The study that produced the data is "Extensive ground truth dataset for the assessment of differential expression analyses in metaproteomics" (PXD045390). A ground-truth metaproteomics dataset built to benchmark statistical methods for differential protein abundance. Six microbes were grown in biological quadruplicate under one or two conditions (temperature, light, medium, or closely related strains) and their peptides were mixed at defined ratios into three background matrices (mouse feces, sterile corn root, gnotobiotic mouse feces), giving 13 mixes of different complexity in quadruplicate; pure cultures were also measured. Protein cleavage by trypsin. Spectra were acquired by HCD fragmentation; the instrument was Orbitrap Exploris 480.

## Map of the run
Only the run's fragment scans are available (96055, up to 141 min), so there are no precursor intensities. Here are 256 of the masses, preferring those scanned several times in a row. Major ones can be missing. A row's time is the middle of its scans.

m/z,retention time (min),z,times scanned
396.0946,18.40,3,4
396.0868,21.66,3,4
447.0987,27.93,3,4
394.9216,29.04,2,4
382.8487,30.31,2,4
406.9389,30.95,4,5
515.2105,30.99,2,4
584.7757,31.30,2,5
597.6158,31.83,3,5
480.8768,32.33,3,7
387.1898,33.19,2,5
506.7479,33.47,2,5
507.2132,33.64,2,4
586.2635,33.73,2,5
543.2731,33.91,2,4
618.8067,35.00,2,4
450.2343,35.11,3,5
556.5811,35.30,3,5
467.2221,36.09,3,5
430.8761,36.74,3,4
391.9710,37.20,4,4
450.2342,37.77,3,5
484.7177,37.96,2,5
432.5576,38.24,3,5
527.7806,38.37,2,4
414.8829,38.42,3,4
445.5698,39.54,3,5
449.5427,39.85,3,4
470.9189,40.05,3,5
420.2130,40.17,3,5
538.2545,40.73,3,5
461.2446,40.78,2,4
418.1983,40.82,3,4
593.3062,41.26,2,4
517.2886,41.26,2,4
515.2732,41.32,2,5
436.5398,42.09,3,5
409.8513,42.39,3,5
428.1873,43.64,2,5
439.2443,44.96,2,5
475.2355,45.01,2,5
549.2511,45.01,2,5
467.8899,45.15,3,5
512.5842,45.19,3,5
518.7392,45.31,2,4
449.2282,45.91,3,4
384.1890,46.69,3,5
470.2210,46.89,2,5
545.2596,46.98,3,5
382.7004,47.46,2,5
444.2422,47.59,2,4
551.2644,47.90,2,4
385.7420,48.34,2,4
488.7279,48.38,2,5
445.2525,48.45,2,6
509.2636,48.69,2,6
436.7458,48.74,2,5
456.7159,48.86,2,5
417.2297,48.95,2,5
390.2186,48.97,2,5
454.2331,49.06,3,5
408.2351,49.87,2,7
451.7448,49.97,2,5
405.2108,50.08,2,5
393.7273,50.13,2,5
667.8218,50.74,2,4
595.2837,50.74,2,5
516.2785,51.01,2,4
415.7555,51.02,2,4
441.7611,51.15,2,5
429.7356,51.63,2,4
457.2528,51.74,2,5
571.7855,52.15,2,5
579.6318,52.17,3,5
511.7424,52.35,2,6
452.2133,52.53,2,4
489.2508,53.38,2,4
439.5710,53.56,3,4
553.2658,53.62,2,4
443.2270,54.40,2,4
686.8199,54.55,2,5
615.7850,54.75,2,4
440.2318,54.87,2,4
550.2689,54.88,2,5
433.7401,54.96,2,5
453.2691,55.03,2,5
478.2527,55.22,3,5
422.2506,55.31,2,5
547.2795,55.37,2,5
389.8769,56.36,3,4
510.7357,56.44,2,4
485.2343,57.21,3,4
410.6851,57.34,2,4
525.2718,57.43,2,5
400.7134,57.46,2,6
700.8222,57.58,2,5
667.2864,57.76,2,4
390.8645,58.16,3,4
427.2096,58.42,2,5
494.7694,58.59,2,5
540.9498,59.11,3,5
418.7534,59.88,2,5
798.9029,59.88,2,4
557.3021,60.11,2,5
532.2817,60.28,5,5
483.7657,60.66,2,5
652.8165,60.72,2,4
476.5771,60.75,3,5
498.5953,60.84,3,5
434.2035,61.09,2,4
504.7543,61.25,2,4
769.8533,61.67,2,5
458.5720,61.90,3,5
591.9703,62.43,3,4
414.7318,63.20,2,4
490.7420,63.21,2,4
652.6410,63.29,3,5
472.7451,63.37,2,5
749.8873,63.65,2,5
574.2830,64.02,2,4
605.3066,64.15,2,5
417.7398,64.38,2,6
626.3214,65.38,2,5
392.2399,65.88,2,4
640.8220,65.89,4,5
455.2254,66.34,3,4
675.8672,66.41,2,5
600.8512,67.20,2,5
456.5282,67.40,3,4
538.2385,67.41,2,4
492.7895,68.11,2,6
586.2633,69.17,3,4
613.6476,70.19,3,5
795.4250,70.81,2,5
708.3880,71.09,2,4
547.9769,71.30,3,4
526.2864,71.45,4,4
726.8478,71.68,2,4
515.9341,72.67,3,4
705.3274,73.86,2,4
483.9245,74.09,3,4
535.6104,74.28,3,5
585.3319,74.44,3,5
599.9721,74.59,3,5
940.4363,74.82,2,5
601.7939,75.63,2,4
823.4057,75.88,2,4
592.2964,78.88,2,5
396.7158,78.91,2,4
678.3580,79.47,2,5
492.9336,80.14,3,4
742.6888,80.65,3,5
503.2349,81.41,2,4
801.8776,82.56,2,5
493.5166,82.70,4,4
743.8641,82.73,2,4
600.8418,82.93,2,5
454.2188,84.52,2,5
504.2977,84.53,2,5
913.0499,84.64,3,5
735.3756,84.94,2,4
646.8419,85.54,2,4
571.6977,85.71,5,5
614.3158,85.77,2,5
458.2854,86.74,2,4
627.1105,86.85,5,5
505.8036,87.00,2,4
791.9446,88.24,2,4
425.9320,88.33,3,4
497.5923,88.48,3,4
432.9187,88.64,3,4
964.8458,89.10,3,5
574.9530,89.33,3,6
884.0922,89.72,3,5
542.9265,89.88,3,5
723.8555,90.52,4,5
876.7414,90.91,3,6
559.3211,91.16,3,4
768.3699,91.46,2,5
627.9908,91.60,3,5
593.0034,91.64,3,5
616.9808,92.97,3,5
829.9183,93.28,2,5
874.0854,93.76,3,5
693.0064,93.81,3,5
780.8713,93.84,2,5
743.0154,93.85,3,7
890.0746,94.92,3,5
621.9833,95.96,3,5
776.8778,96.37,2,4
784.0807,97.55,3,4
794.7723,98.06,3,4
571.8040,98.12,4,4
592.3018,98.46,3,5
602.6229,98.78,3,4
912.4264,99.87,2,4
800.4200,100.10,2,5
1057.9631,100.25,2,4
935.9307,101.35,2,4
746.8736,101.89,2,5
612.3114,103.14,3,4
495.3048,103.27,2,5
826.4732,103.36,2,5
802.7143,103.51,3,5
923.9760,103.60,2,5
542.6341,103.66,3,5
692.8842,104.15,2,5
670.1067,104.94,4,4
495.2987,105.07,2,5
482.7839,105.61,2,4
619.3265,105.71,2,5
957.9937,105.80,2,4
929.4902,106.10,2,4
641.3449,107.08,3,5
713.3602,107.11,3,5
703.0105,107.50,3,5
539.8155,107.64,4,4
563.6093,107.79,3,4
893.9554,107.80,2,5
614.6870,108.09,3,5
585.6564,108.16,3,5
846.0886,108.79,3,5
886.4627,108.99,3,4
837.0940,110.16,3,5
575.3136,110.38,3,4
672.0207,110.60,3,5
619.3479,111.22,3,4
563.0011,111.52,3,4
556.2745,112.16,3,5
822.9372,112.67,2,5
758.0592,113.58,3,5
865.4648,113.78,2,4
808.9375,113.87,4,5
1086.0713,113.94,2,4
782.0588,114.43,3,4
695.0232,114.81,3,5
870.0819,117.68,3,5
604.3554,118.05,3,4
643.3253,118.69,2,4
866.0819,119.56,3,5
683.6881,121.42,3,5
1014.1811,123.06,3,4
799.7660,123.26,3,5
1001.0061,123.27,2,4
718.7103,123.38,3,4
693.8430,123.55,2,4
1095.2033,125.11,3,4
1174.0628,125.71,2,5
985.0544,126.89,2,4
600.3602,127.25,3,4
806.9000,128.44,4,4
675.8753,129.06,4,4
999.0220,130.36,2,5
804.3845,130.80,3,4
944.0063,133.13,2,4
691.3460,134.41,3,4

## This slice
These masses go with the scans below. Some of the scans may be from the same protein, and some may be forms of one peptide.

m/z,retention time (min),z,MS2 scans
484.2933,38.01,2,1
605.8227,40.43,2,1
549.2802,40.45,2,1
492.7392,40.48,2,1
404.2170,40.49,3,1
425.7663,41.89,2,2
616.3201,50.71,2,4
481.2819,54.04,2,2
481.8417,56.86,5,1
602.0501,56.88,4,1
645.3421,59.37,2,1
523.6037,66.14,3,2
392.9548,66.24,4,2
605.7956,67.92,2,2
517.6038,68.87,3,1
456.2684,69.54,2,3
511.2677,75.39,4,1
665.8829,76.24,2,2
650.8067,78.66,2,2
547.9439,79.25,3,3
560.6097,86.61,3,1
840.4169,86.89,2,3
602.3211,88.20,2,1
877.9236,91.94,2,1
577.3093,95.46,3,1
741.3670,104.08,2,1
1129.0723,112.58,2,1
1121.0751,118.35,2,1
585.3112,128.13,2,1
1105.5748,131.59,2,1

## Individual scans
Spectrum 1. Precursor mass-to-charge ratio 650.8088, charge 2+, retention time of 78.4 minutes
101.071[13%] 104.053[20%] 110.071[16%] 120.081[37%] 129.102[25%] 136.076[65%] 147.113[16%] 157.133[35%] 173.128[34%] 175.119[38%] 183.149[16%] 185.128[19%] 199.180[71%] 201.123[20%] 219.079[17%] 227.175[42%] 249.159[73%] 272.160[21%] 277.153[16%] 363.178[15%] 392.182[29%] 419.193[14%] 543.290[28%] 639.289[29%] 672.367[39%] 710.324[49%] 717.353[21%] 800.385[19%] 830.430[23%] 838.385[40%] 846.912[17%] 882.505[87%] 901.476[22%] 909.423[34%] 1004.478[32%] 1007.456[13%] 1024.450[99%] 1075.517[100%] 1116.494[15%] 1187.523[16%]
Assignments: 101.071 immonium Q | 104.053 immonium M | 120.081 immonium F | 136.076 immonium Y | 175.119 y1 | 249.159 a2 | 277.153 b2 | 363.178 y3 | 392.182 b3 | 639.289 y5 | 710.324 y6 | 838.385 y7 | 909.423 y8 | 1024.450 y9 | 1187.523 y10
ID: LYDAQAFEGMR
Confidence in the match: strong, 90%
Source protein: Methionine aminopeptidase (map1, Q1MHK2, Rhizobium johnstonii)
Likely co-fragmented peptide: IIAGFEQPDVGR, 2+, precursor 651.35. Ions: 227.175 b2 | 543.290 y5 | 800.385 y7 | 1004.478 y9 | 1075.517 y10

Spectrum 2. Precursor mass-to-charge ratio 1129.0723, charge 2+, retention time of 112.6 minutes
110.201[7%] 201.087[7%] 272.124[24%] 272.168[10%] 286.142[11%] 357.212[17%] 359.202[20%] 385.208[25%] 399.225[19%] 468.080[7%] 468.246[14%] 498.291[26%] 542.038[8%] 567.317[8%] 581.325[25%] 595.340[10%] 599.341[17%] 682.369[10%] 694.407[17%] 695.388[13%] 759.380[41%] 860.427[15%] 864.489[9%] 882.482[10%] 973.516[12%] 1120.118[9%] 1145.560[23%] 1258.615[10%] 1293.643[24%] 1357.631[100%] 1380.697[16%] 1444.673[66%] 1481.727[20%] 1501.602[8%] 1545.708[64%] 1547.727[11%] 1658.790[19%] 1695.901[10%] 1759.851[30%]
Assignments: 272.124 b3 | 272.168 y2 | 286.142 internal GDL | 357.212 a4 | 359.202 y3 | 385.208 b4 | 399.225 internal GDLI | 498.291 b5 | 581.325 b6-H2O | 599.341 b6 | 694.407 b7-H2O | 759.380 y7 | 860.427 y8 | 882.482 b9-H2O | 973.516 y9 | 1145.560 y11 | 1293.643 y13-CH4SO | 1357.631 y13 | 1444.673 y14 | 1481.727 y15-CH4SO | 1545.708 y15 | 1658.790 y16 | 1759.851 y17
ID: VGDLITLTSPDGDITPM(ox)GVSPR
Confidence in the match: very strong, 99%
Source protein: Transmembrane component of ABC transporter (RL1720, Q1MIJ5, Rhizobium johnstonii)

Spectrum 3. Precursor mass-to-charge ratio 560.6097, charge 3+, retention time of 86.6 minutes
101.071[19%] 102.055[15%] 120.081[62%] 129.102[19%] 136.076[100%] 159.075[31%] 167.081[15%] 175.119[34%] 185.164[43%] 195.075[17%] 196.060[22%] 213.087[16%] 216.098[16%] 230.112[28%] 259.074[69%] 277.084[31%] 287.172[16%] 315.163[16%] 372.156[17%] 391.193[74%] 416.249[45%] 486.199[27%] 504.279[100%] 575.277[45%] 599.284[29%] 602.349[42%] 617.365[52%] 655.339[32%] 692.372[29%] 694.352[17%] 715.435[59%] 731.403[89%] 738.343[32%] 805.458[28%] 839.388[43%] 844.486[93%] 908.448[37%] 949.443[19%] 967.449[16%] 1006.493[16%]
Assignments: 101.071 immonium Q | 102.055 immonium E | 136.076 immonium Y | 159.075 b2 | 175.119 y1 | 230.112 b3 | 575.277 y5 | 738.343 y6 | 839.388 y7 | 949.443 y8-H2O | 967.449 y8
ID: TGAIGEAIQTYAEAER
Confidence in the match: strong, 90%
Source protein: Methionine aminopeptidase (map1, Q1MHK2, Rhizobium johnstonii)
Likely co-fragmented peptide: EM(ox)LNILSER, 2+, precursor 560.79. Ions: 277.084 b2 | 391.193 y3 | 504.279 y4 | 617.365 y5 | 731.403 y6 | 844.486 y7

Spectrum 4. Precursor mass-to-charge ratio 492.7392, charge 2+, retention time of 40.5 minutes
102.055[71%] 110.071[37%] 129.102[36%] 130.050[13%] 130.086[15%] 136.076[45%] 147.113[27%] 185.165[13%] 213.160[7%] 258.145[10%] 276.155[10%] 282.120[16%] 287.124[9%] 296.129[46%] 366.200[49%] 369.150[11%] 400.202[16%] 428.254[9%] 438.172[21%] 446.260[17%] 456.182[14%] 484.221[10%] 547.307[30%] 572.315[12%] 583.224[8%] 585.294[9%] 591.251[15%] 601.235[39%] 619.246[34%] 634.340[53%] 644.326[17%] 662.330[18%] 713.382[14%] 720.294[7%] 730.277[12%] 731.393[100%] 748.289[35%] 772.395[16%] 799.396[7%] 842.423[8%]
Assignments: 110.071 immonium H | 129.102 y1-H2O | 130.086 y1-NH3 | 147.113 y1 | 400.202 y7 2+ | 484.221 parent-NH3 2+ | 662.330 y6 | 799.396 y7
ID: ANHGLC(cam)NAK
Confidence in the match: moderate, 70%
Could also be: none of these [very weak, 30%]
Source protein: Uncharacterized protein (RL0465, Q1MM44, Rhizobium johnstonii), if the peptide is right

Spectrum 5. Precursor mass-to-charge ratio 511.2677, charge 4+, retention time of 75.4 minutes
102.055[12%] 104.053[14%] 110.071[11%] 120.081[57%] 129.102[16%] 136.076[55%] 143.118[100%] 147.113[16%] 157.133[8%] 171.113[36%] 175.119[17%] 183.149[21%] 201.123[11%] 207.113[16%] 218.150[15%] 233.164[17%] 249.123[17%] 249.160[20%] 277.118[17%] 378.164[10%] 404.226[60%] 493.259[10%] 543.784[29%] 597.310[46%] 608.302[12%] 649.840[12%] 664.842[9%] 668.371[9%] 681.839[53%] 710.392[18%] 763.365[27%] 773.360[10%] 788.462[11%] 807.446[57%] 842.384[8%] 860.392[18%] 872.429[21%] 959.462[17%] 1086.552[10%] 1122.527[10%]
Assignments: 102.055 immonium E | 104.053 immonium M | 110.071 immonium H | 136.076 immonium Y | 175.119 y1 | 404.226 y7 2+ | 597.310 y5 | 710.392 y6 | 773.360 b6 | 807.446 y7 | 842.384 b7-H2O | 860.392 b7 | 959.462 b8 | 1122.527 b9
ID: MLRENESVYIPLGEVHR
Confidence in the match: very strong, 99%
Source protein: mannose-1-phosphate guanylyltransferase (RL3674, Q1MD16, Rhizobium johnstonii)

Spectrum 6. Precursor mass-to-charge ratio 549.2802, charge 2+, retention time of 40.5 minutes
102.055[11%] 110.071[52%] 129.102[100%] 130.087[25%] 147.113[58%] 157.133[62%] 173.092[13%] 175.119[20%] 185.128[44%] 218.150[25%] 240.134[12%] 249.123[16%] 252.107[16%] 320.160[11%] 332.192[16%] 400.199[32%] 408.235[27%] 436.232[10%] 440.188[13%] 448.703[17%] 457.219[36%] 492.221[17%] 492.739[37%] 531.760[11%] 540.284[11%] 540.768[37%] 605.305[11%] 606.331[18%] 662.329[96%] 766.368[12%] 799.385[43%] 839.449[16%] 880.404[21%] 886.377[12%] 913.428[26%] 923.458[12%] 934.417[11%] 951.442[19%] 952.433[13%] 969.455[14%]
Assignments: 110.071 immonium H | 129.102 y1-H2O | 130.087 y1-NH3 | 147.113 y1 | 157.133 a2 | 185.128 b2 | 218.150 y2 | 252.107 internal NH | 332.192 y3 | 400.199 y7 2+ | 408.235 a4 | 436.232 b4 | 448.703 y8-NH3 2+ | 457.219 y8 2+ | 492.221 y4 | 492.739 y9 2+ | 540.284 parent-H2O 2+ | 540.768 parent-NH3 2+ | 605.305 y5 | 606.331 b6 | 662.329 y6 | 766.368 b7 | 799.385 y7 | 880.404 b8 | 913.428 y8 | 934.417 b9-NH3 | 951.442 b9
ID: LANHGLC(cam)NAK
Confidence in the match: very strong, 99%
Source protein: Uncharacterized protein (RL0465, Q1MM44, Rhizobium johnstonii)

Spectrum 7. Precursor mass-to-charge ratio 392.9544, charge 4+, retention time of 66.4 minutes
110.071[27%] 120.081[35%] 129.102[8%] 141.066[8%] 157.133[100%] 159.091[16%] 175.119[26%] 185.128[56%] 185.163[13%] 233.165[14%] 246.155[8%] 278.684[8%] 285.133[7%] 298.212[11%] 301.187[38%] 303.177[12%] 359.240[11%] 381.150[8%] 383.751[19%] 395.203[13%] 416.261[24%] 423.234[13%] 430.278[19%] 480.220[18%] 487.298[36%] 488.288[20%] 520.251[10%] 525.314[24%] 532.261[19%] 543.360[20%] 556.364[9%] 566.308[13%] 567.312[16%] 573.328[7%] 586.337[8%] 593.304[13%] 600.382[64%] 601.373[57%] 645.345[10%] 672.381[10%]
Assignments: 110.071 immonium H | 120.081 immonium F | 175.119 y1 | 233.165 a2 | 395.203 y3 | 532.261 y4 | 645.345 y5
ID: LFHDSPNILHYGR
Confidence in the match: strong, 90%
Source protein: Methionine aminopeptidase (map1, Q1MHK2, Rhizobium johnstonii)

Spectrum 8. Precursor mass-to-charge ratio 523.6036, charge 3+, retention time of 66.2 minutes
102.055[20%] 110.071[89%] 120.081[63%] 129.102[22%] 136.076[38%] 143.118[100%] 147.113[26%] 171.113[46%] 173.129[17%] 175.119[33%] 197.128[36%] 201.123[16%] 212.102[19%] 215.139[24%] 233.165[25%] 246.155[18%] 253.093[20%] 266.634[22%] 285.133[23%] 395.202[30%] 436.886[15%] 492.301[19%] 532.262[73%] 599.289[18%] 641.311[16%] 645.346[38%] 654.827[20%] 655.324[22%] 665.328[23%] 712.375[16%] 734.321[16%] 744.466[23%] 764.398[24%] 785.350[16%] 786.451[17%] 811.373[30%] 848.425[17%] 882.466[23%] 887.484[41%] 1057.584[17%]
Same neutral mass as scan 7, at another charge and at about the same time. Shared peaks include that scan's y1, y3, y4 and y5.
Assignments: 110.071 immonium H | 120.081 immonium F | 136.076 immonium Y | 175.119 y1 | 233.165 a2 | 266.634 y4 2+ | 395.202 y3 | 436.886 y11 3+ | 532.262 y4 | 645.346 y5 | 654.827 y11 2+ | 655.324 y11 2+ isotope | 811.373 b7
ID: LFHDSPNILHYGR
Confidence in the match: very strong, 99%
Source protein: Methionine aminopeptidase (map1, Q1MHK2, Rhizobium johnstonii)

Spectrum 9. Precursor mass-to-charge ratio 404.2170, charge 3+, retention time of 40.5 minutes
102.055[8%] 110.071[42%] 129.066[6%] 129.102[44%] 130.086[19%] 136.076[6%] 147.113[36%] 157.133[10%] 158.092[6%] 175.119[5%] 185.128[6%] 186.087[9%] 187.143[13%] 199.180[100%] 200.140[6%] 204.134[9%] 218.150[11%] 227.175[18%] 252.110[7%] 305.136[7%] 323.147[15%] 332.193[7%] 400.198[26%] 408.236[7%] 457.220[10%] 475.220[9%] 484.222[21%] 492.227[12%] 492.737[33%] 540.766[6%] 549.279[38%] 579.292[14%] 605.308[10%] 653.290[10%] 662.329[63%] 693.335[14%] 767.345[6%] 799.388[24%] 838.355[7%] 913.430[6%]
Against scan 6, the neutral mass is about 113.08 Da heavier. The peaks in common include that scan's y4, y5, y6, y7, y7 2+, y8, y8 2+ and y9 2+.
Assignments: 110.071 immonium H | 129.102 y1-H2O | 130.086 y1-NH3 | 147.113 y1 | 157.133 internal LA-CO | 158.092 internal AN-CO | 185.128 internal LA | 186.087 internal AN | 199.180 a2 | 200.140 y2-H2O | 218.150 y2 | 227.175 b2 | 252.110 internal NH | 323.147 internal ANH | 332.193 y3 | 400.198 y7 2+ | 457.220 y8 2+ | 484.222 y9-NH3 2+ | 492.227 y4 | 492.737 y9 2+ | 540.766 y10-NH3 2+ | 549.279 y10 2+ | 605.308 y5 | 662.329 y6 | 799.388 y7 | 913.430 y8
ID: LLANHGLC(cam)NAK
Confidence in the match: very strong, 99%
Source protein: Uncharacterized protein (RL0465, Q1MM44, Rhizobium johnstonii)

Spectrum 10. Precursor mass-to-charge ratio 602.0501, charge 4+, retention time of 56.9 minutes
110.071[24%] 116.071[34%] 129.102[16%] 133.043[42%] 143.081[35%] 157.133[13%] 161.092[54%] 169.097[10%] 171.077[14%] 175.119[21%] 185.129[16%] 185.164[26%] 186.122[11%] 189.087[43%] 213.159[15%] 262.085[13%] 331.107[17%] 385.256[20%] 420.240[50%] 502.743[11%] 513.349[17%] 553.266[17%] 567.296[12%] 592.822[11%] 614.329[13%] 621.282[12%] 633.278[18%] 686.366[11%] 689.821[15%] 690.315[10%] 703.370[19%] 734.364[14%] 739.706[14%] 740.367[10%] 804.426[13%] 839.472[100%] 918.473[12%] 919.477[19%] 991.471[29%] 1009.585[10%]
Assignments: 110.071 immonium H | 133.043 immonium C(cam) | 161.092 a2 | 171.077 b2-H2O | 175.119 y1 | 189.087 b2 | 262.085 internal TC(cam) | 331.107 b3-H2O | 385.256 y3 | 420.240 y7 2+ | 513.349 y4 | 686.366 y18 3+ | 703.370 y12 2+ | 739.706 y19 3+ | 839.472 y7 | 1009.585 y9
ID: STC(cam)TSINHVVC(cam)HGIPNDKPLR
Confidence in the match: strong, 90%
Source protein: Methionine aminopeptidase (map1, Q1MHK2, Rhizobium johnstonii)

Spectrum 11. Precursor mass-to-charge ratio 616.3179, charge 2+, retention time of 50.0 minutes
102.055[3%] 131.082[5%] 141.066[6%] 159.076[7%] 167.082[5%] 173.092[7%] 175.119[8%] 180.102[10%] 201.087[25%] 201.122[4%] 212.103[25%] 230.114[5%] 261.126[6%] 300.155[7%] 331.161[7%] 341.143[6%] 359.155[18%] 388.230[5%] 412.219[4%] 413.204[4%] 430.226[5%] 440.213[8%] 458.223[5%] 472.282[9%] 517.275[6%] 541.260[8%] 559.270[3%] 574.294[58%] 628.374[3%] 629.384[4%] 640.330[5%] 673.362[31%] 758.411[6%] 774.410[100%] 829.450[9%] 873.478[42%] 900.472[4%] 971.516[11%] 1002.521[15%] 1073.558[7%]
Assignments: 102.055 immonium E | 131.082 a2 | 141.066 b2-H2O | 159.076 b2 | 173.092 internal TA | 175.119 y1 | 201.087 internal AE | 201.122 internal VT | 212.103 b3-H2O | 230.114 b3 | 300.155 internal AEV | 331.161 a4 | 341.143 b4-H2O | 359.155 b4 | 388.230 y3 | 430.226 a5 | 440.213 b5-H2O | 458.223 b5 | 517.275 y4 | 541.260 b6-H2O | 559.270 b6 | 574.294 y5 | 640.330 b7-H2O | 673.362 y6 | 774.410 y7 | 873.478 y8 | 1002.521 y9 | 1073.558 y10
ID: GTAEVTVGENVR
Confidence in the match: very strong, 99%
Source protein: mannose-1-phosphate guanylyltransferase (RL3674, Q1MD16, Rhizobium johnstonii)

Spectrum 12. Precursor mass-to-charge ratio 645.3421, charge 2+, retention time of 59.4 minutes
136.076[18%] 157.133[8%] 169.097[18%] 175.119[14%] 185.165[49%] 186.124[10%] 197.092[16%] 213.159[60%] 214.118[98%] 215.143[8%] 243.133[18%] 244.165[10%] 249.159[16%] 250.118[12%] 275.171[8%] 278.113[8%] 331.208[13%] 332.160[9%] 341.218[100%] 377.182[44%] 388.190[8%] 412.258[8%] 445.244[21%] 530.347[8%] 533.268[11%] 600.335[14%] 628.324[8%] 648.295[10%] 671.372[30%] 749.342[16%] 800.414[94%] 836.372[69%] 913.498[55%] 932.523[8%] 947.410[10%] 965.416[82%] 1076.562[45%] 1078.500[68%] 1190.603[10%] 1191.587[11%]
Assignments: 136.076 immonium Y | 169.097 internal AP | 186.124 a2 | 197.092 b2-NH3 | 214.118 b2 | 243.133 internal IE | 244.165 y2 | 250.118 internal NY-CO | 278.113 internal NY | 341.218 y3 | 377.182 b3 | 412.258 y4 | 600.335 y6 | 671.372 y7 | 800.414 y8 | 913.498 y9 | 1076.562 y10 | 1190.603 y11
ID: VNYIEASTAPPK
Confidence in the match: very strong, 99%
Source protein: Methionine aminopeptidase (map1, Q1MHK2, Rhizobium johnstonii)
Likely co-fragmented peptide: VLIESTDSDGVR, 2+, precursor 645.83. Ions: 175.119 y1 | 213.159 b2 | 331.208 y3 | 533.268 y5 | 648.295 y6 | 749.342 y7 | 836.372 y8 | 965.416 y9 | 1078.500 y10 | 1191.587 y11

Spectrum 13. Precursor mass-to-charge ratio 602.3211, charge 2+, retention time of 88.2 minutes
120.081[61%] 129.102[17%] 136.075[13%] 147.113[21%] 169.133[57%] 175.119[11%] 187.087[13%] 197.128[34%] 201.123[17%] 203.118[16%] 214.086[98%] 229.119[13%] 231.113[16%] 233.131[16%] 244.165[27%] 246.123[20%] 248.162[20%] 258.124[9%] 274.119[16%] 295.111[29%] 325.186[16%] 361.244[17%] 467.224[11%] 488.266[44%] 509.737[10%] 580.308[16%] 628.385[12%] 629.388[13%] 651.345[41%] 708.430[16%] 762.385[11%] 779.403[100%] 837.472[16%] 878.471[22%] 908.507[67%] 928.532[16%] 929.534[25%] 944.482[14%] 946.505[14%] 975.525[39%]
Assignments: 136.075 immonium Y | 201.123 a2 | 229.119 b2 | 325.186 internal PVQ | 467.224 y3 | 488.266 y8 2+ | 580.308 y4 | 651.345 y5 | 779.403 y6 | 878.471 y7 | 975.525 y8
ID: LDPVQALRYE
Confidence in the match: very strong, 99%
Source protein: Transmembrane component of ABC transporter (RL1720, Q1MIJ5, Rhizobium johnstonii)

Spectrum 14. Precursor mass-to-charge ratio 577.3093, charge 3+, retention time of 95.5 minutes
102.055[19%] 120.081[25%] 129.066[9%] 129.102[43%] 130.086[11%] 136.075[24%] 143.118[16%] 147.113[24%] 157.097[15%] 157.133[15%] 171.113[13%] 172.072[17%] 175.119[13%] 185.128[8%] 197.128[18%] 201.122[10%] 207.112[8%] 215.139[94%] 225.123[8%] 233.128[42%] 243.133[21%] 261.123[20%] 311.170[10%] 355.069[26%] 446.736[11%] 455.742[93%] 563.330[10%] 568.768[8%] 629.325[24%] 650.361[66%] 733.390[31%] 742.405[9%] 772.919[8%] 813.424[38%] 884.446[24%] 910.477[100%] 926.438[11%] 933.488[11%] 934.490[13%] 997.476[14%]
Assignments: 102.055 immonium E | 129.102 y1-H2O | 130.086 y1-NH3 | 147.113 y1 | 261.123 y2-NH3 | 733.390 y7 | 884.446 b8
ID: LREEGLEGIGVADLMK
Confidence in the match: weak, 60%
Could also be: none of these [weak, 40%]
Source protein: TetR family transcriptional regulator (RL1958, Q1MHV9, Rhizobium johnstonii), if the peptide is right
Likely co-fragmented peptide: EIPYSQFLR, 2+, precursor 576.80. Ions: 175.119 y1 | 243.133 b2 | 563.330 y4 | 650.361 y5 | 813.424 y6 | 910.477 y7

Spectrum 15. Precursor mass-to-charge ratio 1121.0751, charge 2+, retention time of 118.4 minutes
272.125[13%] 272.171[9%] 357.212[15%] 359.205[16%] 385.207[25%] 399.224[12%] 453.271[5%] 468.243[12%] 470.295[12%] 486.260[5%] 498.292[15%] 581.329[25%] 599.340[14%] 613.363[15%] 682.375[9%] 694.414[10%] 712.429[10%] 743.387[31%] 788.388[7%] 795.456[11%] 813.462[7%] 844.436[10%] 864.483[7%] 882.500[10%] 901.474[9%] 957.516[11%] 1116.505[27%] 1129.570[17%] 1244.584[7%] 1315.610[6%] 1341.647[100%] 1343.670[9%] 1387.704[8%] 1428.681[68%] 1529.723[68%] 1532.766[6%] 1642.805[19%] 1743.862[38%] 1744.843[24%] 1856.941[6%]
Against scan 2, this peptide measures about 15.99 Da lighter. Recurring here: scan 2's b3, b4, b5, b6, y2 and y3. Moved by the same mass: scan 2's y7 to 743.387, y8 to 844.436, y9 to 957.516, y11 to 1129.570, y13 to 1341.647.
Assignments: 272.125 b3 | 272.171 y2 | 357.212 a4 | 359.205 y3 | 385.207 b4 | 399.224 internal GDLI | 470.295 a5 | 498.292 b5 | 581.329 b6-H2O | 599.340 b6 | 694.414 b7-H2O | 712.429 b7 | 743.387 y7 | 795.456 b8-H2O | 813.462 b8 | 844.436 y8 | 882.500 b9-H2O | 957.516 y9 | 1129.570 y11 | 1244.584 y12 | 1341.647 y13 | 1428.681 y14 | 1529.723 y15 | 1642.805 y16 | 1743.862 y17 | 1856.941 y18
ID: VGDLITLTSPDGDITPMGVSPR
Confidence in the match: very strong, 99%
Source protein: Transmembrane component of ABC transporter (RL1720, Q1MIJ5, Rhizobium johnstonii)

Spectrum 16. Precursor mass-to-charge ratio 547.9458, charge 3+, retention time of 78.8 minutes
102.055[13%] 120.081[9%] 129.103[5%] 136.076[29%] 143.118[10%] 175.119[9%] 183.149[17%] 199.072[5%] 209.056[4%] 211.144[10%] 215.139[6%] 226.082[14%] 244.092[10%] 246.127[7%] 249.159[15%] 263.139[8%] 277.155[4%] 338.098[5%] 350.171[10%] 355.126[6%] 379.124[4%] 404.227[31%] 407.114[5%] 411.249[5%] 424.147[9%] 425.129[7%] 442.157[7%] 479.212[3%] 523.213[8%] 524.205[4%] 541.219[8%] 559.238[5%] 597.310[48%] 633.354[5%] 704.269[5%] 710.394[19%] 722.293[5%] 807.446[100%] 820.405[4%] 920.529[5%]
Relative to scan 5, this peptide measures about 400.23 Da lighter. Shared peaks include that scan's y1, y5, y6, y7 and y7 2+. Moved by the same mass: scan 5's b8 to 559.238 (b5 here), b9 to 722.293 (b6 here).
Assignments: 102.055 a1 | 136.076 immonium Y | 175.119 y1 | 183.149 internal IP-CO | 211.144 internal IP | 226.082 b2-H2O | 244.092 b2 | 249.159 internal YI-CO | 263.139 internal VY | 277.155 internal YI | 350.171 internal SVY | 355.126 b3-H2O | 404.227 y7 2+ | 411.249 y3 | 442.157 b4-H2O | 479.212 internal ESVY | 559.238 b5 | 597.310 y5 | 710.394 y6 | 722.293 b6 | 807.446 y7 | 920.529 y8
ID: ENESVYIPLGEVHR
Confidence in the match: very strong, 99%
Source protein: mannose-1-phosphate guanylyltransferase (RL3674, Q1MD16, Rhizobium johnstonii)

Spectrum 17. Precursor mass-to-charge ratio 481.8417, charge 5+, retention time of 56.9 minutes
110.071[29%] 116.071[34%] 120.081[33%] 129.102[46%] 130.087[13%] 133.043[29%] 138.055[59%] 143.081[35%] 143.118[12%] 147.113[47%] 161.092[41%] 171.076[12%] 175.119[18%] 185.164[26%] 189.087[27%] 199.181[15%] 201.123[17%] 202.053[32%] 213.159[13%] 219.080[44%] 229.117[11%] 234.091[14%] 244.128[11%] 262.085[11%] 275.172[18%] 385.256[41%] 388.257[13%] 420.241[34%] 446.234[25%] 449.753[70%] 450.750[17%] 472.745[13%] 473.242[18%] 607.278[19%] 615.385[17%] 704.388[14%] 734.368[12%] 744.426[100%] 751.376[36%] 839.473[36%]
The same neutral mass as scan 10, in a different charge state and at about the same time. Recurring here: scan 10's b2, y1, y3, y7 and y7 2+.
Assignments: 110.071 immonium H | 133.043 immonium C(cam) | 161.092 a2 | 171.076 b2-H2O | 175.119 y1 | 189.087 b2 | 385.256 y3 | 420.241 y7 2+ | 839.473 y7
ID: STC(cam)TSINHVVC(cam)HGIPNDKPLR
Confidence in the match: weak, 60%
Could also be: none of these [weak, 40%]
Source protein: Methionine aminopeptidase (map1, Q1MHK2, Rhizobium johnstonii), if the peptide is right

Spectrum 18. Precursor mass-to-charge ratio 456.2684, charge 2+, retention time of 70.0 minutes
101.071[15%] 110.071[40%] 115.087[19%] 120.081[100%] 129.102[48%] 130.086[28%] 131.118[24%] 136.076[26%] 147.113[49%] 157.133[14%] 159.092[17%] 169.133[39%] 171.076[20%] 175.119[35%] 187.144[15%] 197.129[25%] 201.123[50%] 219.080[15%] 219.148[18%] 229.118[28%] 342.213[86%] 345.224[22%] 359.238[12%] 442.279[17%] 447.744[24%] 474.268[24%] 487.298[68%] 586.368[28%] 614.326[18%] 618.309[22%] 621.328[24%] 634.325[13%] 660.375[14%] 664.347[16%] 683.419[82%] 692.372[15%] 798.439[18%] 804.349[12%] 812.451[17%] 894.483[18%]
Relative to scan 13, this peptide measures about 292.11 Da lighter. The peaks in common include scan 13's b2. Moved by the same mass: that scan's y3 to 175.119 (y1 here), y5 to 359.238 (y3 here), y6 to 487.298 (y4 here), y7 to 586.368 (y5 here), y8 to 683.419 (y6 here).
Assignments: 101.071 immonium Q | 175.119 y1 | 201.123 a2 | 229.118 b2 | 342.213 y6 2+ | 359.238 y3 | 487.298 y4 | 586.368 y5 | 683.419 y6 | 798.439 y7
ID: LDPVQALR
Confidence in the match: very strong, 99%
Source protein: Transmembrane component of ABC transporter (RL1720, Q1MIJ5, Rhizobium johnstonii)

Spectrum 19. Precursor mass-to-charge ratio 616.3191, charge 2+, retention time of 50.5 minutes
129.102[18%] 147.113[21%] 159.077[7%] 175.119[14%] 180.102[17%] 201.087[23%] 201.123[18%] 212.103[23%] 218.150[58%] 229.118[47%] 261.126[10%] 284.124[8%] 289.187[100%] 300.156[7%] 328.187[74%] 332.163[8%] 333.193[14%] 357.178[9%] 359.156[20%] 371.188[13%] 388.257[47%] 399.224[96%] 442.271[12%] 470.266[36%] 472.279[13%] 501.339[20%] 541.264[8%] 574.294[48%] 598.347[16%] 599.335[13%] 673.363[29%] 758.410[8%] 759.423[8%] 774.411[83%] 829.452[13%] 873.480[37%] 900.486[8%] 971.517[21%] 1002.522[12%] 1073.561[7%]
The same precursor as scan 11 and at about the same time. Recurring here: scan 11's b4, y1, y5, y6, y7, y8, y9 and y10.
Assignments: 159.077 b2 | 175.119 y1 | 212.103 b3-H2O | 300.156 internal AEV | 359.156 b4 | 541.264 b6-H2O | 574.294 y5 | 673.363 y6 | 774.411 y7 | 873.480 y8 | 1002.522 y9 | 1073.561 y10
ID: GTAEVTVGENVR
Confidence in the match: very strong, 99%
Source protein: mannose-1-phosphate guanylyltransferase (RL3674, Q1MD16, Rhizobium johnstonii)

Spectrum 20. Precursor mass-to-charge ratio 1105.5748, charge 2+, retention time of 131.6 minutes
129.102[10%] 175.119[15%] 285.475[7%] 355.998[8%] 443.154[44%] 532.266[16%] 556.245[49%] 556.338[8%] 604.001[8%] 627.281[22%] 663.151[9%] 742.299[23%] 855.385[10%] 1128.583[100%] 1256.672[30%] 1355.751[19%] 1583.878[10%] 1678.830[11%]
Assignments: 175.119 y1 | 443.154 b4 | 532.266 y4 | 556.245 b5 | 627.281 b6 | 742.299 b7 | 855.385 b8 | 1128.583 y10 | 1256.672 y11 | 1355.751 y12 | 1583.878 y14 | 1678.830 b16
ID: C(pyrocam)LDALADIVKPGLLTDEIDR
Confidence in the match: very weak, 35%
Could also be: none of these [moderate, 65%]
Source protein: Methionine aminopeptidase (map1, Q1MHK2, Rhizobium johnstonii), if the peptide is right

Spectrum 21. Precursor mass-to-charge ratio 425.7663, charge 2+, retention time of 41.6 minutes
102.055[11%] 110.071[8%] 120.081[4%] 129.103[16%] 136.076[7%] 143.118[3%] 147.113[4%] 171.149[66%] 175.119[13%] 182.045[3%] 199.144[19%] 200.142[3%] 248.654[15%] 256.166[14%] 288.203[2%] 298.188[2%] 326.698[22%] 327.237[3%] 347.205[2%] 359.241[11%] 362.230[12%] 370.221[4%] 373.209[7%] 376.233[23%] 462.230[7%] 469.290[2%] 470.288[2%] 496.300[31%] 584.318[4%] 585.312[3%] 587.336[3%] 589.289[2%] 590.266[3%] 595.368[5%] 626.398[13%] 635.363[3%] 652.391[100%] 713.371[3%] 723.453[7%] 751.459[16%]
Assignments: 110.071 immonium H | 171.149 a2 | 175.119 y1 | 199.144 b2 | 248.654 y4 2+ | 256.166 b3 | 288.203 y2 | 298.188 y5 2+ | 326.698 y6 2+ | 359.241 y3 | 376.233 y7 2+ | 496.300 y4 | 595.368 y5 | 635.363 y6-NH3 | 652.391 y6 | 751.459 y7
ID: VVGVHALR
Confidence in the match: very strong, 99%
Source protein: Dipeptide permease component of ABC transporter (dppB, Q1ML80, Rhizobium johnstonii)
Likely co-fragmented peptide: RGGVVDQVDATR, 3+, precursor 424.89. Ions: 347.205 y3 | 370.221 b4 | 462.230 y4 | 469.290 b5 | 584.318 b6

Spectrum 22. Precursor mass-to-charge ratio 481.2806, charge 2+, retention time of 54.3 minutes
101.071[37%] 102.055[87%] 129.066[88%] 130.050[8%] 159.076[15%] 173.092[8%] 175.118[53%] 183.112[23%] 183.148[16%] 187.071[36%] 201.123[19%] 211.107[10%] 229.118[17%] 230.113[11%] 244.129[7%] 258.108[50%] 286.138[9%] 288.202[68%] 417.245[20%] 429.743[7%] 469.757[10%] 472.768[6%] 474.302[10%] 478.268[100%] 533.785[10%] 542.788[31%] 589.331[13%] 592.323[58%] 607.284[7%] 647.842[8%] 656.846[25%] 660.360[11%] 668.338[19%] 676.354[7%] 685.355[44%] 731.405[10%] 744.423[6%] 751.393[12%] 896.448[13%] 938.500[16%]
Assignments: no assignments
ID: no peptide assigned

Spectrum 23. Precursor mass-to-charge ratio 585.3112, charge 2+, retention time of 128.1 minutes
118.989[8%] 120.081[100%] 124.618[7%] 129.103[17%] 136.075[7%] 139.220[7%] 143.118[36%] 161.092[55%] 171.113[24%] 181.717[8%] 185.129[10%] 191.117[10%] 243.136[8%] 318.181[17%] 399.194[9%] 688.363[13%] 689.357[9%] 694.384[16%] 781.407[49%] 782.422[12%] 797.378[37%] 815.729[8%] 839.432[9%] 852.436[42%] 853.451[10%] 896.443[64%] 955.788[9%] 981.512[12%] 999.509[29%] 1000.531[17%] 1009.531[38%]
Assignments: 120.081 immonium F | 129.103 y1-H2O | 136.075 immonium Y | 143.118 a2 | 171.113 b2 | 318.181 b3 | 852.436 b8 | 999.509 y9
ID: LGFGTYGRNGK
Confidence in the match: very weak, 30%
Could also be: none of these [moderate, 70%]
Source protein: Aldo/keto reductase (GR257_15380, A0A7K3VI36, Rhizobium leguminosarum), if the peptide is right

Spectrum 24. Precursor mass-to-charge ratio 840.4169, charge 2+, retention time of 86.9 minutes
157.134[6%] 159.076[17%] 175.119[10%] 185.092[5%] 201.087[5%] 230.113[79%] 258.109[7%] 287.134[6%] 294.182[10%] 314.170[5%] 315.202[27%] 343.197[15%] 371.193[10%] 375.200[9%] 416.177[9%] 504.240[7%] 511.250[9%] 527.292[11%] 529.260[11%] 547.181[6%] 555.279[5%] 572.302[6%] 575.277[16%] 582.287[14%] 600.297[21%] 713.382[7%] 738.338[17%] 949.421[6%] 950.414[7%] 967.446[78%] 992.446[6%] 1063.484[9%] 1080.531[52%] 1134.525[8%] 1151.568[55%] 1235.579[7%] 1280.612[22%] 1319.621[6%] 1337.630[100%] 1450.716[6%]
Same neutral mass as scan 3, in a different charge state and at about the same time. Recurring here: that scan's b2, b3, y1, y5, y6 and y8.
Assignments: 159.076 b2 | 175.119 y1 | 201.087 internal EA | 230.113 b3 | 258.109 internal GEA | 287.134 y2-NH3 | 314.170 internal EAI | 315.202 a4 | 343.197 b4 | 371.193 internal AIGE | 375.200 y3 | 504.240 y4 | 511.250 b6-H2O | 529.260 b6 | 572.302 a7 | 575.277 y5 | 582.287 b7-H2O | 600.297 b7 | 713.382 b8 | 738.338 y6 | 950.414 y8-NH3 | 967.446 y8 | 1080.531 y9 | 1151.568 y10 | 1280.612 y11 | 1319.621 y12-H2O | 1337.630 y12 | 1450.716 y13
ID: TGAIGEAIQTYAEAER
Confidence in the match: very strong, 99%
Source protein: Methionine aminopeptidase (map1, Q1MHK2, Rhizobium johnstonii)

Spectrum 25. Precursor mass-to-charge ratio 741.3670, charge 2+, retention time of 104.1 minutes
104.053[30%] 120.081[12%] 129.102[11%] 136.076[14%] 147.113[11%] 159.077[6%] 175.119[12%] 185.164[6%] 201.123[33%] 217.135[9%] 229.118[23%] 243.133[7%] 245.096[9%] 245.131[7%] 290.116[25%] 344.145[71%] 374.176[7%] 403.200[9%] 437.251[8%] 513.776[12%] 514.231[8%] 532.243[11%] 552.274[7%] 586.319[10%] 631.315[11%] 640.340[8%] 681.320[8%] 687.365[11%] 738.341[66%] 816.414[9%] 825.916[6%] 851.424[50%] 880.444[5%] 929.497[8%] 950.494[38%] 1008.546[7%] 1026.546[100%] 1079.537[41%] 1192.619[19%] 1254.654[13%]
Assignments: 104.053 immonium M | 136.076 immonium Y | 159.077 b2 | 175.119 y1 | 217.135 internal ML-CO | 243.133 internal LE | 245.131 internal ML | 290.116 b3 | 374.176 internal MLE | 403.200 b4 | 437.251 y3 | 514.231 b5-H2O | 532.243 b5 | 552.274 y4 | 631.315 b6 | 681.320 y5 | 738.341 y6 | 851.424 y7 | 950.494 y8 | 1079.537 y9 | 1192.619 y10
ID: SAMLEVLGEDYVR
Confidence in the match: very strong, 99%
Source protein: Dipeptide permease component of ABC transporter (dppB, Q1ML80, Rhizobium johnstonii)
Likely co-fragmented peptide: DIDLPLETGPGEVK, 2+, precursor 741.89. Ions: 147.113 y1 | 229.118 b2 | 344.145 b3 | 586.319 y6 | 687.365 y7 | 816.414 y8 | 929.497 y9 | 1026.546 y10 | 1254.654 y12

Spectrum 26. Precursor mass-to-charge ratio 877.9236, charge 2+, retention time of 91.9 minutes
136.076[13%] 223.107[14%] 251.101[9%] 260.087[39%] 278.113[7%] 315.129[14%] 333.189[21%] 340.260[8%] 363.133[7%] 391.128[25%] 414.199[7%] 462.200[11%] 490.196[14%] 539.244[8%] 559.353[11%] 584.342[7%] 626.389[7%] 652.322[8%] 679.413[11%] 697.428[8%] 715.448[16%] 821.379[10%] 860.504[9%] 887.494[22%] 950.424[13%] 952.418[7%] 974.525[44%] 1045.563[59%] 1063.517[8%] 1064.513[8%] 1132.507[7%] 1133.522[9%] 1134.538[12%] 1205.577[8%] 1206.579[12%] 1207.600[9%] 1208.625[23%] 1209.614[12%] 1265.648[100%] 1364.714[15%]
Assignments: 136.076 immonium Y | 260.087 b3 | 333.189 y3 | 363.133 a4 | 391.128 b4 | 462.200 a5 | 490.196 b5 | 559.353 y5 | 697.428 y7-H2O | 715.448 y7 | 887.494 y9 | 974.525 y10 | 1045.563 y11 | 1208.625 y12 | 1265.648 y13 | 1364.714 y14
ID: SGDMVGYASGDGVLIGTR
Confidence in the match: very strong, 99%
Source protein: Transmembrane component of ABC transporter (RL1720, Q1MIJ5, Rhizobium johnstonii)
Likely co-fragmented peptide: SYAGKVDGDSESQVAAIESC(cam)IADGAK, 3+, precursor 876.74. Ions: 251.101 b2 | 821.379 y8 | 950.424 y9 | 1134.538 y11 | 1205.577 y12

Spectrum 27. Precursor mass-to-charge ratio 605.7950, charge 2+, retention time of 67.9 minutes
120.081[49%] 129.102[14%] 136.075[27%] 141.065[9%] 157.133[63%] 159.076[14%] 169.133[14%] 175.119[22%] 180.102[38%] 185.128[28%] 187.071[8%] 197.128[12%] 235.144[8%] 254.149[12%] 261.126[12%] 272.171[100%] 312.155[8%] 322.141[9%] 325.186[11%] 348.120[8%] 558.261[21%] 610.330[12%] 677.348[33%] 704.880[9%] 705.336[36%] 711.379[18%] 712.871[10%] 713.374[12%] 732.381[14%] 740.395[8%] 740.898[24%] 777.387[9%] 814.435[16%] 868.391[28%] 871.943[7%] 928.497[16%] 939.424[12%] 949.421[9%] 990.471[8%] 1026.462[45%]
Assignments: 120.081 immonium F | 136.075 immonium Y | 141.065 internal SA-H2O | 157.133 a2 | 159.076 internal SA | 175.119 y1 | 185.128 b2 | 254.149 b3-H2O | 272.171 y2 | 322.141 internal SAY | 325.186 b4-H2O | 558.261 y5 | 705.336 y6 | 868.391 y7 | 939.424 b9 | 1026.462 y9
ID: AISAYFGNDPR
Confidence in the match: very strong, 99%
Source protein: Uncharacterized protein (RL0465, Q1MM44, Rhizobium johnstonii)

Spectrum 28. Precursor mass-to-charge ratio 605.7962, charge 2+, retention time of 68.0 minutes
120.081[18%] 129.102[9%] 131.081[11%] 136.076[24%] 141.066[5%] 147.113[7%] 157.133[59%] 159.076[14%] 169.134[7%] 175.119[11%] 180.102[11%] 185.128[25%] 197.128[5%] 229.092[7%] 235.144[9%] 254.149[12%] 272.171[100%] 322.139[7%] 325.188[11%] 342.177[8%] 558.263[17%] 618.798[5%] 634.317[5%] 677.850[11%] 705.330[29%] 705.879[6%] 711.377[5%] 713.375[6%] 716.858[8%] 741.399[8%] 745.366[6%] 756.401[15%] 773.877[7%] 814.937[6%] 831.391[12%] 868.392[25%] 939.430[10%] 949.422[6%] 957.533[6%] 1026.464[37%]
Same precursor as scan 27 and at about the same time. The peaks in common include scan 27's b2, y1, y2, y5, y6, y7 and y9.
Assignments: 120.081 immonium F | 131.081 internal SA-CO | 136.076 immonium Y | 141.066 internal SA-H2O | 157.133 a2 | 159.076 internal SA | 175.119 y1 | 185.128 b2 | 254.149 b3-H2O | 272.171 y2 | 322.139 internal SAY | 325.188 b4-H2O | 558.263 y5 | 705.330 y6 | 868.392 y7 | 1026.464 y9
ID: AISAYFGNDPR
Confidence in the match: very strong, 99%
Source protein: Uncharacterized protein (RL0465, Q1MM44, Rhizobium johnstonii)

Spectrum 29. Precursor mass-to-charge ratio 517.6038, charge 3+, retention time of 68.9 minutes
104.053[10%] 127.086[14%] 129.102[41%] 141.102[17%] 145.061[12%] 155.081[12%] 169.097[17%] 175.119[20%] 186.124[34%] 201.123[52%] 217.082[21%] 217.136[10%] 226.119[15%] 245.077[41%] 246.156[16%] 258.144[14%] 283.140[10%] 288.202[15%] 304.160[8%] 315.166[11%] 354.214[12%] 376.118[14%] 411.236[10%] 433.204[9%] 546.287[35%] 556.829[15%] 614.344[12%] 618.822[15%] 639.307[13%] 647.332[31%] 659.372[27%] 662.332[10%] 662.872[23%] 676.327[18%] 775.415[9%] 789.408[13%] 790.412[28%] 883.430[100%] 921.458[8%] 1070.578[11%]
Assignments: 145.061 b2 | 175.119 y1 | 226.119 y3 2+ | 258.144 b3 | 283.140 internal GPAG | 304.160 y2 | 315.166 b4 | 354.214 internal PAGK | 618.822 y11 2+ | 639.307 y5 | 647.332 y12 2+ | 883.430 y7
ID: SGLGPAGKPFSTFER
Confidence in the match: very strong, 99%
Source protein: Transmembrane component of ABC transporter (RL1720, Q1MIJ5, Rhizobium johnstonii)
Likely co-fragmented peptide: DEMILEER, 2+, precursor 517.74. Ions: 245.077 b2 | 376.118 b3 | 433.204 y3 | 546.287 y4 | 659.372 y5 | 790.412 y6

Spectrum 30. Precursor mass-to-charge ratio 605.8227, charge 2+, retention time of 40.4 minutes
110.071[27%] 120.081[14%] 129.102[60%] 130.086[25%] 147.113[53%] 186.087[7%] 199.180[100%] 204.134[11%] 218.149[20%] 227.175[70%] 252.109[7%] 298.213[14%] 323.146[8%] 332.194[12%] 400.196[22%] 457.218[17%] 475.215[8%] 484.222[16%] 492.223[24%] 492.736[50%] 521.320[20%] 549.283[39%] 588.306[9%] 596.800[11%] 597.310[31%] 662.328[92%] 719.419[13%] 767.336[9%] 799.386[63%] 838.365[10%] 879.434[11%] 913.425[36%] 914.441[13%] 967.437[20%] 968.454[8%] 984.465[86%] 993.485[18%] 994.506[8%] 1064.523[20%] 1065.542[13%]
Same neutral mass as scan 9, in a different charge state and at about the same time. Shared peaks include scan 9's y4, y6, y7, y7 2+, y8, y8 2+, y9 2+ and y10 2+.
Assignments: 110.071 immonium H | 129.102 y1-H2O | 130.086 y1-NH3 | 147.113 y1 | 186.087 internal AN | 199.180 a2 | 218.149 y2 | 227.175 b2 | 252.109 internal NH | 298.213 b3 | 323.146 internal ANH | 332.194 y3 | 400.196 y7 2+ | 457.218 y8 2+ | 484.222 y9-NH3 2+ | 492.223 y4 | 492.736 y9 2+ | 549.283 y10 2+ | 597.310 parent-NH3 2+ | 662.328 y6 | 719.419 b7 | 799.386 y7 | 913.425 y8 | 967.437 y9-NH3 | 984.465 y9 | 993.485 b9 | 1064.523 b10
ID: LLANHGLC(cam)NAK
Confidence in the match: very strong, 99%
Source protein: Uncharacterized protein (RL0465, Q1MM44, Rhizobium johnstonii)

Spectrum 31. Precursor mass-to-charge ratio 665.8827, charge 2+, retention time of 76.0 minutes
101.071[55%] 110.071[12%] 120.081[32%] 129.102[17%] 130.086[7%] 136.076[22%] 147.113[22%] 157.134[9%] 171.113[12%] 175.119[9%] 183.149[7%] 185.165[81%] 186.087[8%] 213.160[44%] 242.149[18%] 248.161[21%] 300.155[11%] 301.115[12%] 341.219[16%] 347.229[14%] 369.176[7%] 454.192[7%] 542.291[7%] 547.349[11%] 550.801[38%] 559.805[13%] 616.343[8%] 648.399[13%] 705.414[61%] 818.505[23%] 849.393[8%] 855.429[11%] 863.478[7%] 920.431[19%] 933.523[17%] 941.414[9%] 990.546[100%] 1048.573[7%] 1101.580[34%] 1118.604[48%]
Assignments: 101.071 immonium Q | 129.102 y1-H2O | 130.086 y1-NH3 | 147.113 y1 | 171.113 internal LG | 185.165 a2 | 186.087 internal QG | 213.160 b2 | 242.149 internal LQ | 248.161 y2 | 301.115 internal QGD | 341.219 b3 | 347.229 y3 | 547.349 y5 | 550.801 y11-H2O 2+ | 559.805 y11 2+ | 616.343 y12 2+ | 648.399 y6 | 705.414 y7 | 818.505 y8 | 933.523 y9 | 990.546 y10 | 1101.580 y11-NH3 | 1118.604 y11
ID: VLQGDLGTSIVTK
Confidence in the match: very strong, 99%
Source protein: Dipeptide permease component of ABC transporter (dppB, Q1ML80, Rhizobium johnstonii)

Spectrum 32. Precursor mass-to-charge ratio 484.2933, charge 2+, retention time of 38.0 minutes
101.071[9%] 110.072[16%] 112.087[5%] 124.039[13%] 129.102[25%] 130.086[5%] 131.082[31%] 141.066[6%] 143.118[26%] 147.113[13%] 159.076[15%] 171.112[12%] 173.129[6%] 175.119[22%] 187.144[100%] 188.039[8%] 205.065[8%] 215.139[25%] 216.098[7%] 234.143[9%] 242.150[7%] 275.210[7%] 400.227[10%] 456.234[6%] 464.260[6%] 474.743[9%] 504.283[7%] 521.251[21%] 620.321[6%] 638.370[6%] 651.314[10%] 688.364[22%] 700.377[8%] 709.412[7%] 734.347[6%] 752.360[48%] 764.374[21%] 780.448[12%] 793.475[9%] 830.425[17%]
Assignments: 112.087 immonium R-NH3 | 143.118 a2 | 171.112 b2 | 175.119 y1 | 242.150 b3 | 400.227 y4 | 638.370 y6-NH3 | 709.412 y7-NH3 | 780.448 y8-NH3 | 793.475 b9
ID: GIAAVRPGAR
Confidence in the match: moderate, 75%
Could also be: none of these [very weak, 25%]
Source protein: Methionine aminopeptidase (map1, Q1MHK2, Rhizobium johnstonii), if the peptide is right

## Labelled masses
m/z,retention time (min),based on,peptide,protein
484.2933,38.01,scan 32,GIAAVRPGAR (uncertain),"map1, if the peptide is right"
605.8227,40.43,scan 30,LLANHGLC(cam)NAK,Uncharacterized protein (Q1MM44)
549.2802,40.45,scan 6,LANHGLC(cam)NAK,Uncharacterized protein (Q1MM44)
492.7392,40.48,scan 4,ANHGLC(cam)NAK (uncertain),"Uncharacterized protein (Q1MM44), if the peptide is right"
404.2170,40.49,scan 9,LLANHGLC(cam)NAK,Uncharacterized protein (Q1MM44)
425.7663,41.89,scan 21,VVGVHALR,dppB
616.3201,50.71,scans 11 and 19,GTAEVTVGENVR,mannose-1-phosphate guanylyltransferase (Q1MD16)
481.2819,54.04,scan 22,unassigned,-
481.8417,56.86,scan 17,STC(cam)TSINHVVC(cam)HGIPNDKPLR (uncertain),"map1, if the peptide is right"
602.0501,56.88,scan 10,STC(cam)TSINHVVC(cam)HGIPNDKPLR,map1
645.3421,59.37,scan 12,VNYIEASTAPPK,map1
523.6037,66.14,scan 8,LFHDSPNILHYGR,map1
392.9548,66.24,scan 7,LFHDSPNILHYGR,map1
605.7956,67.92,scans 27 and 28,AISAYFGNDPR,Uncharacterized protein (Q1MM44)
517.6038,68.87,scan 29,SGLGPAGKPFSTFER,Transmembrane component of ABC transporter (Q1MIJ5)
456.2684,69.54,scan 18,LDPVQALR,Transmembrane component of ABC transporter (Q1MIJ5)
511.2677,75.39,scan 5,MLRENESVYIPLGEVHR,mannose-1-phosphate guanylyltransferase (Q1MD16)
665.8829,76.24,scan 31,VLQGDLGTSIVTK,dppB
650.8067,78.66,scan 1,LYDAQAFEGMR,map1
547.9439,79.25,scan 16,ENESVYIPLGEVHR,mannose-1-phosphate guanylyltransferase (Q1MD16)
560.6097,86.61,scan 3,TGAIGEAIQTYAEAER,map1
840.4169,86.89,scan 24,TGAIGEAIQTYAEAER,map1
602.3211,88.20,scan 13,LDPVQALRYE,Transmembrane component of ABC transporter (Q1MIJ5)
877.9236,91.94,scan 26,SGDMVGYASGDGVLIGTR,Transmembrane component of ABC transporter (Q1MIJ5)
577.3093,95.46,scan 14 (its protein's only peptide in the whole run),LREEGLEGIGVADLMK (uncertain),"TetR family transcriptional regulator (Q1MHV9), if the peptide is right (rests on one peptide)"
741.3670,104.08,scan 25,SAMLEVLGEDYVR,dppB
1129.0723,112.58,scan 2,VGDLITLTSPDGDITPM(ox)GVSPR,Transmembrane component of ABC transporter (Q1MIJ5)
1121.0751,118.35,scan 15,VGDLITLTSPDGDITPMGVSPR,Transmembrane component of ABC transporter (Q1MIJ5)
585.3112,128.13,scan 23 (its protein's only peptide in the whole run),LGFGTYGRNGK (only a guess),"Aldo/keto reductase (A0A7K3VI36), if the peptide is right (rests on one peptide)"
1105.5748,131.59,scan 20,C(pyrocam)LDALADIVKPGLLTDEIDR (only a guess),"map1, if the peptide is right"

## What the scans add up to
- Scans 1, 3, 7, 8, 10, 12 and 24: 5 peptides of Methionine aminopeptidase (map1, Q1MHK2, Rhizobium johnstonii). These scans cover residues 2-13, 20-30, 82-102, 159-174 and 189-201 of its 278 residues. Scans 17, 20 and 32 may belong here too.
- Scans 2, 13, 15, 18, 26 and 29: 5 peptides of Transmembrane component of ABC transporter (RL1720, Q1MIJ5, Rhizobium johnstonii). These scans cover residues 12-26, 155-172, 181-202 and 425-434 of its 434 residues.
- Scans 5, 11, 16 and 19: 3 peptides of mannose-1-phosphate guanylyltransferase (RL3674, Q1MD16, Rhizobium johnstonii). These scans cover residues 924-952 of its 987 residues.
- Scans 6, 9, 27, 28 and 30: 3 peptides of Uncharacterized protein (RL0465, Q1MM44, Rhizobium johnstonii). These scans cover residues 94-115 of its 163 residues. Scan 4 may belong here too.
- Scans 21, 25 and 31: 3 peptides of Dipeptide permease component of ABC transporter (dppB, Q1ML80, Rhizobium johnstonii). These scans cover residues 73-85, 223-235 and 247-254 of its 334 residues.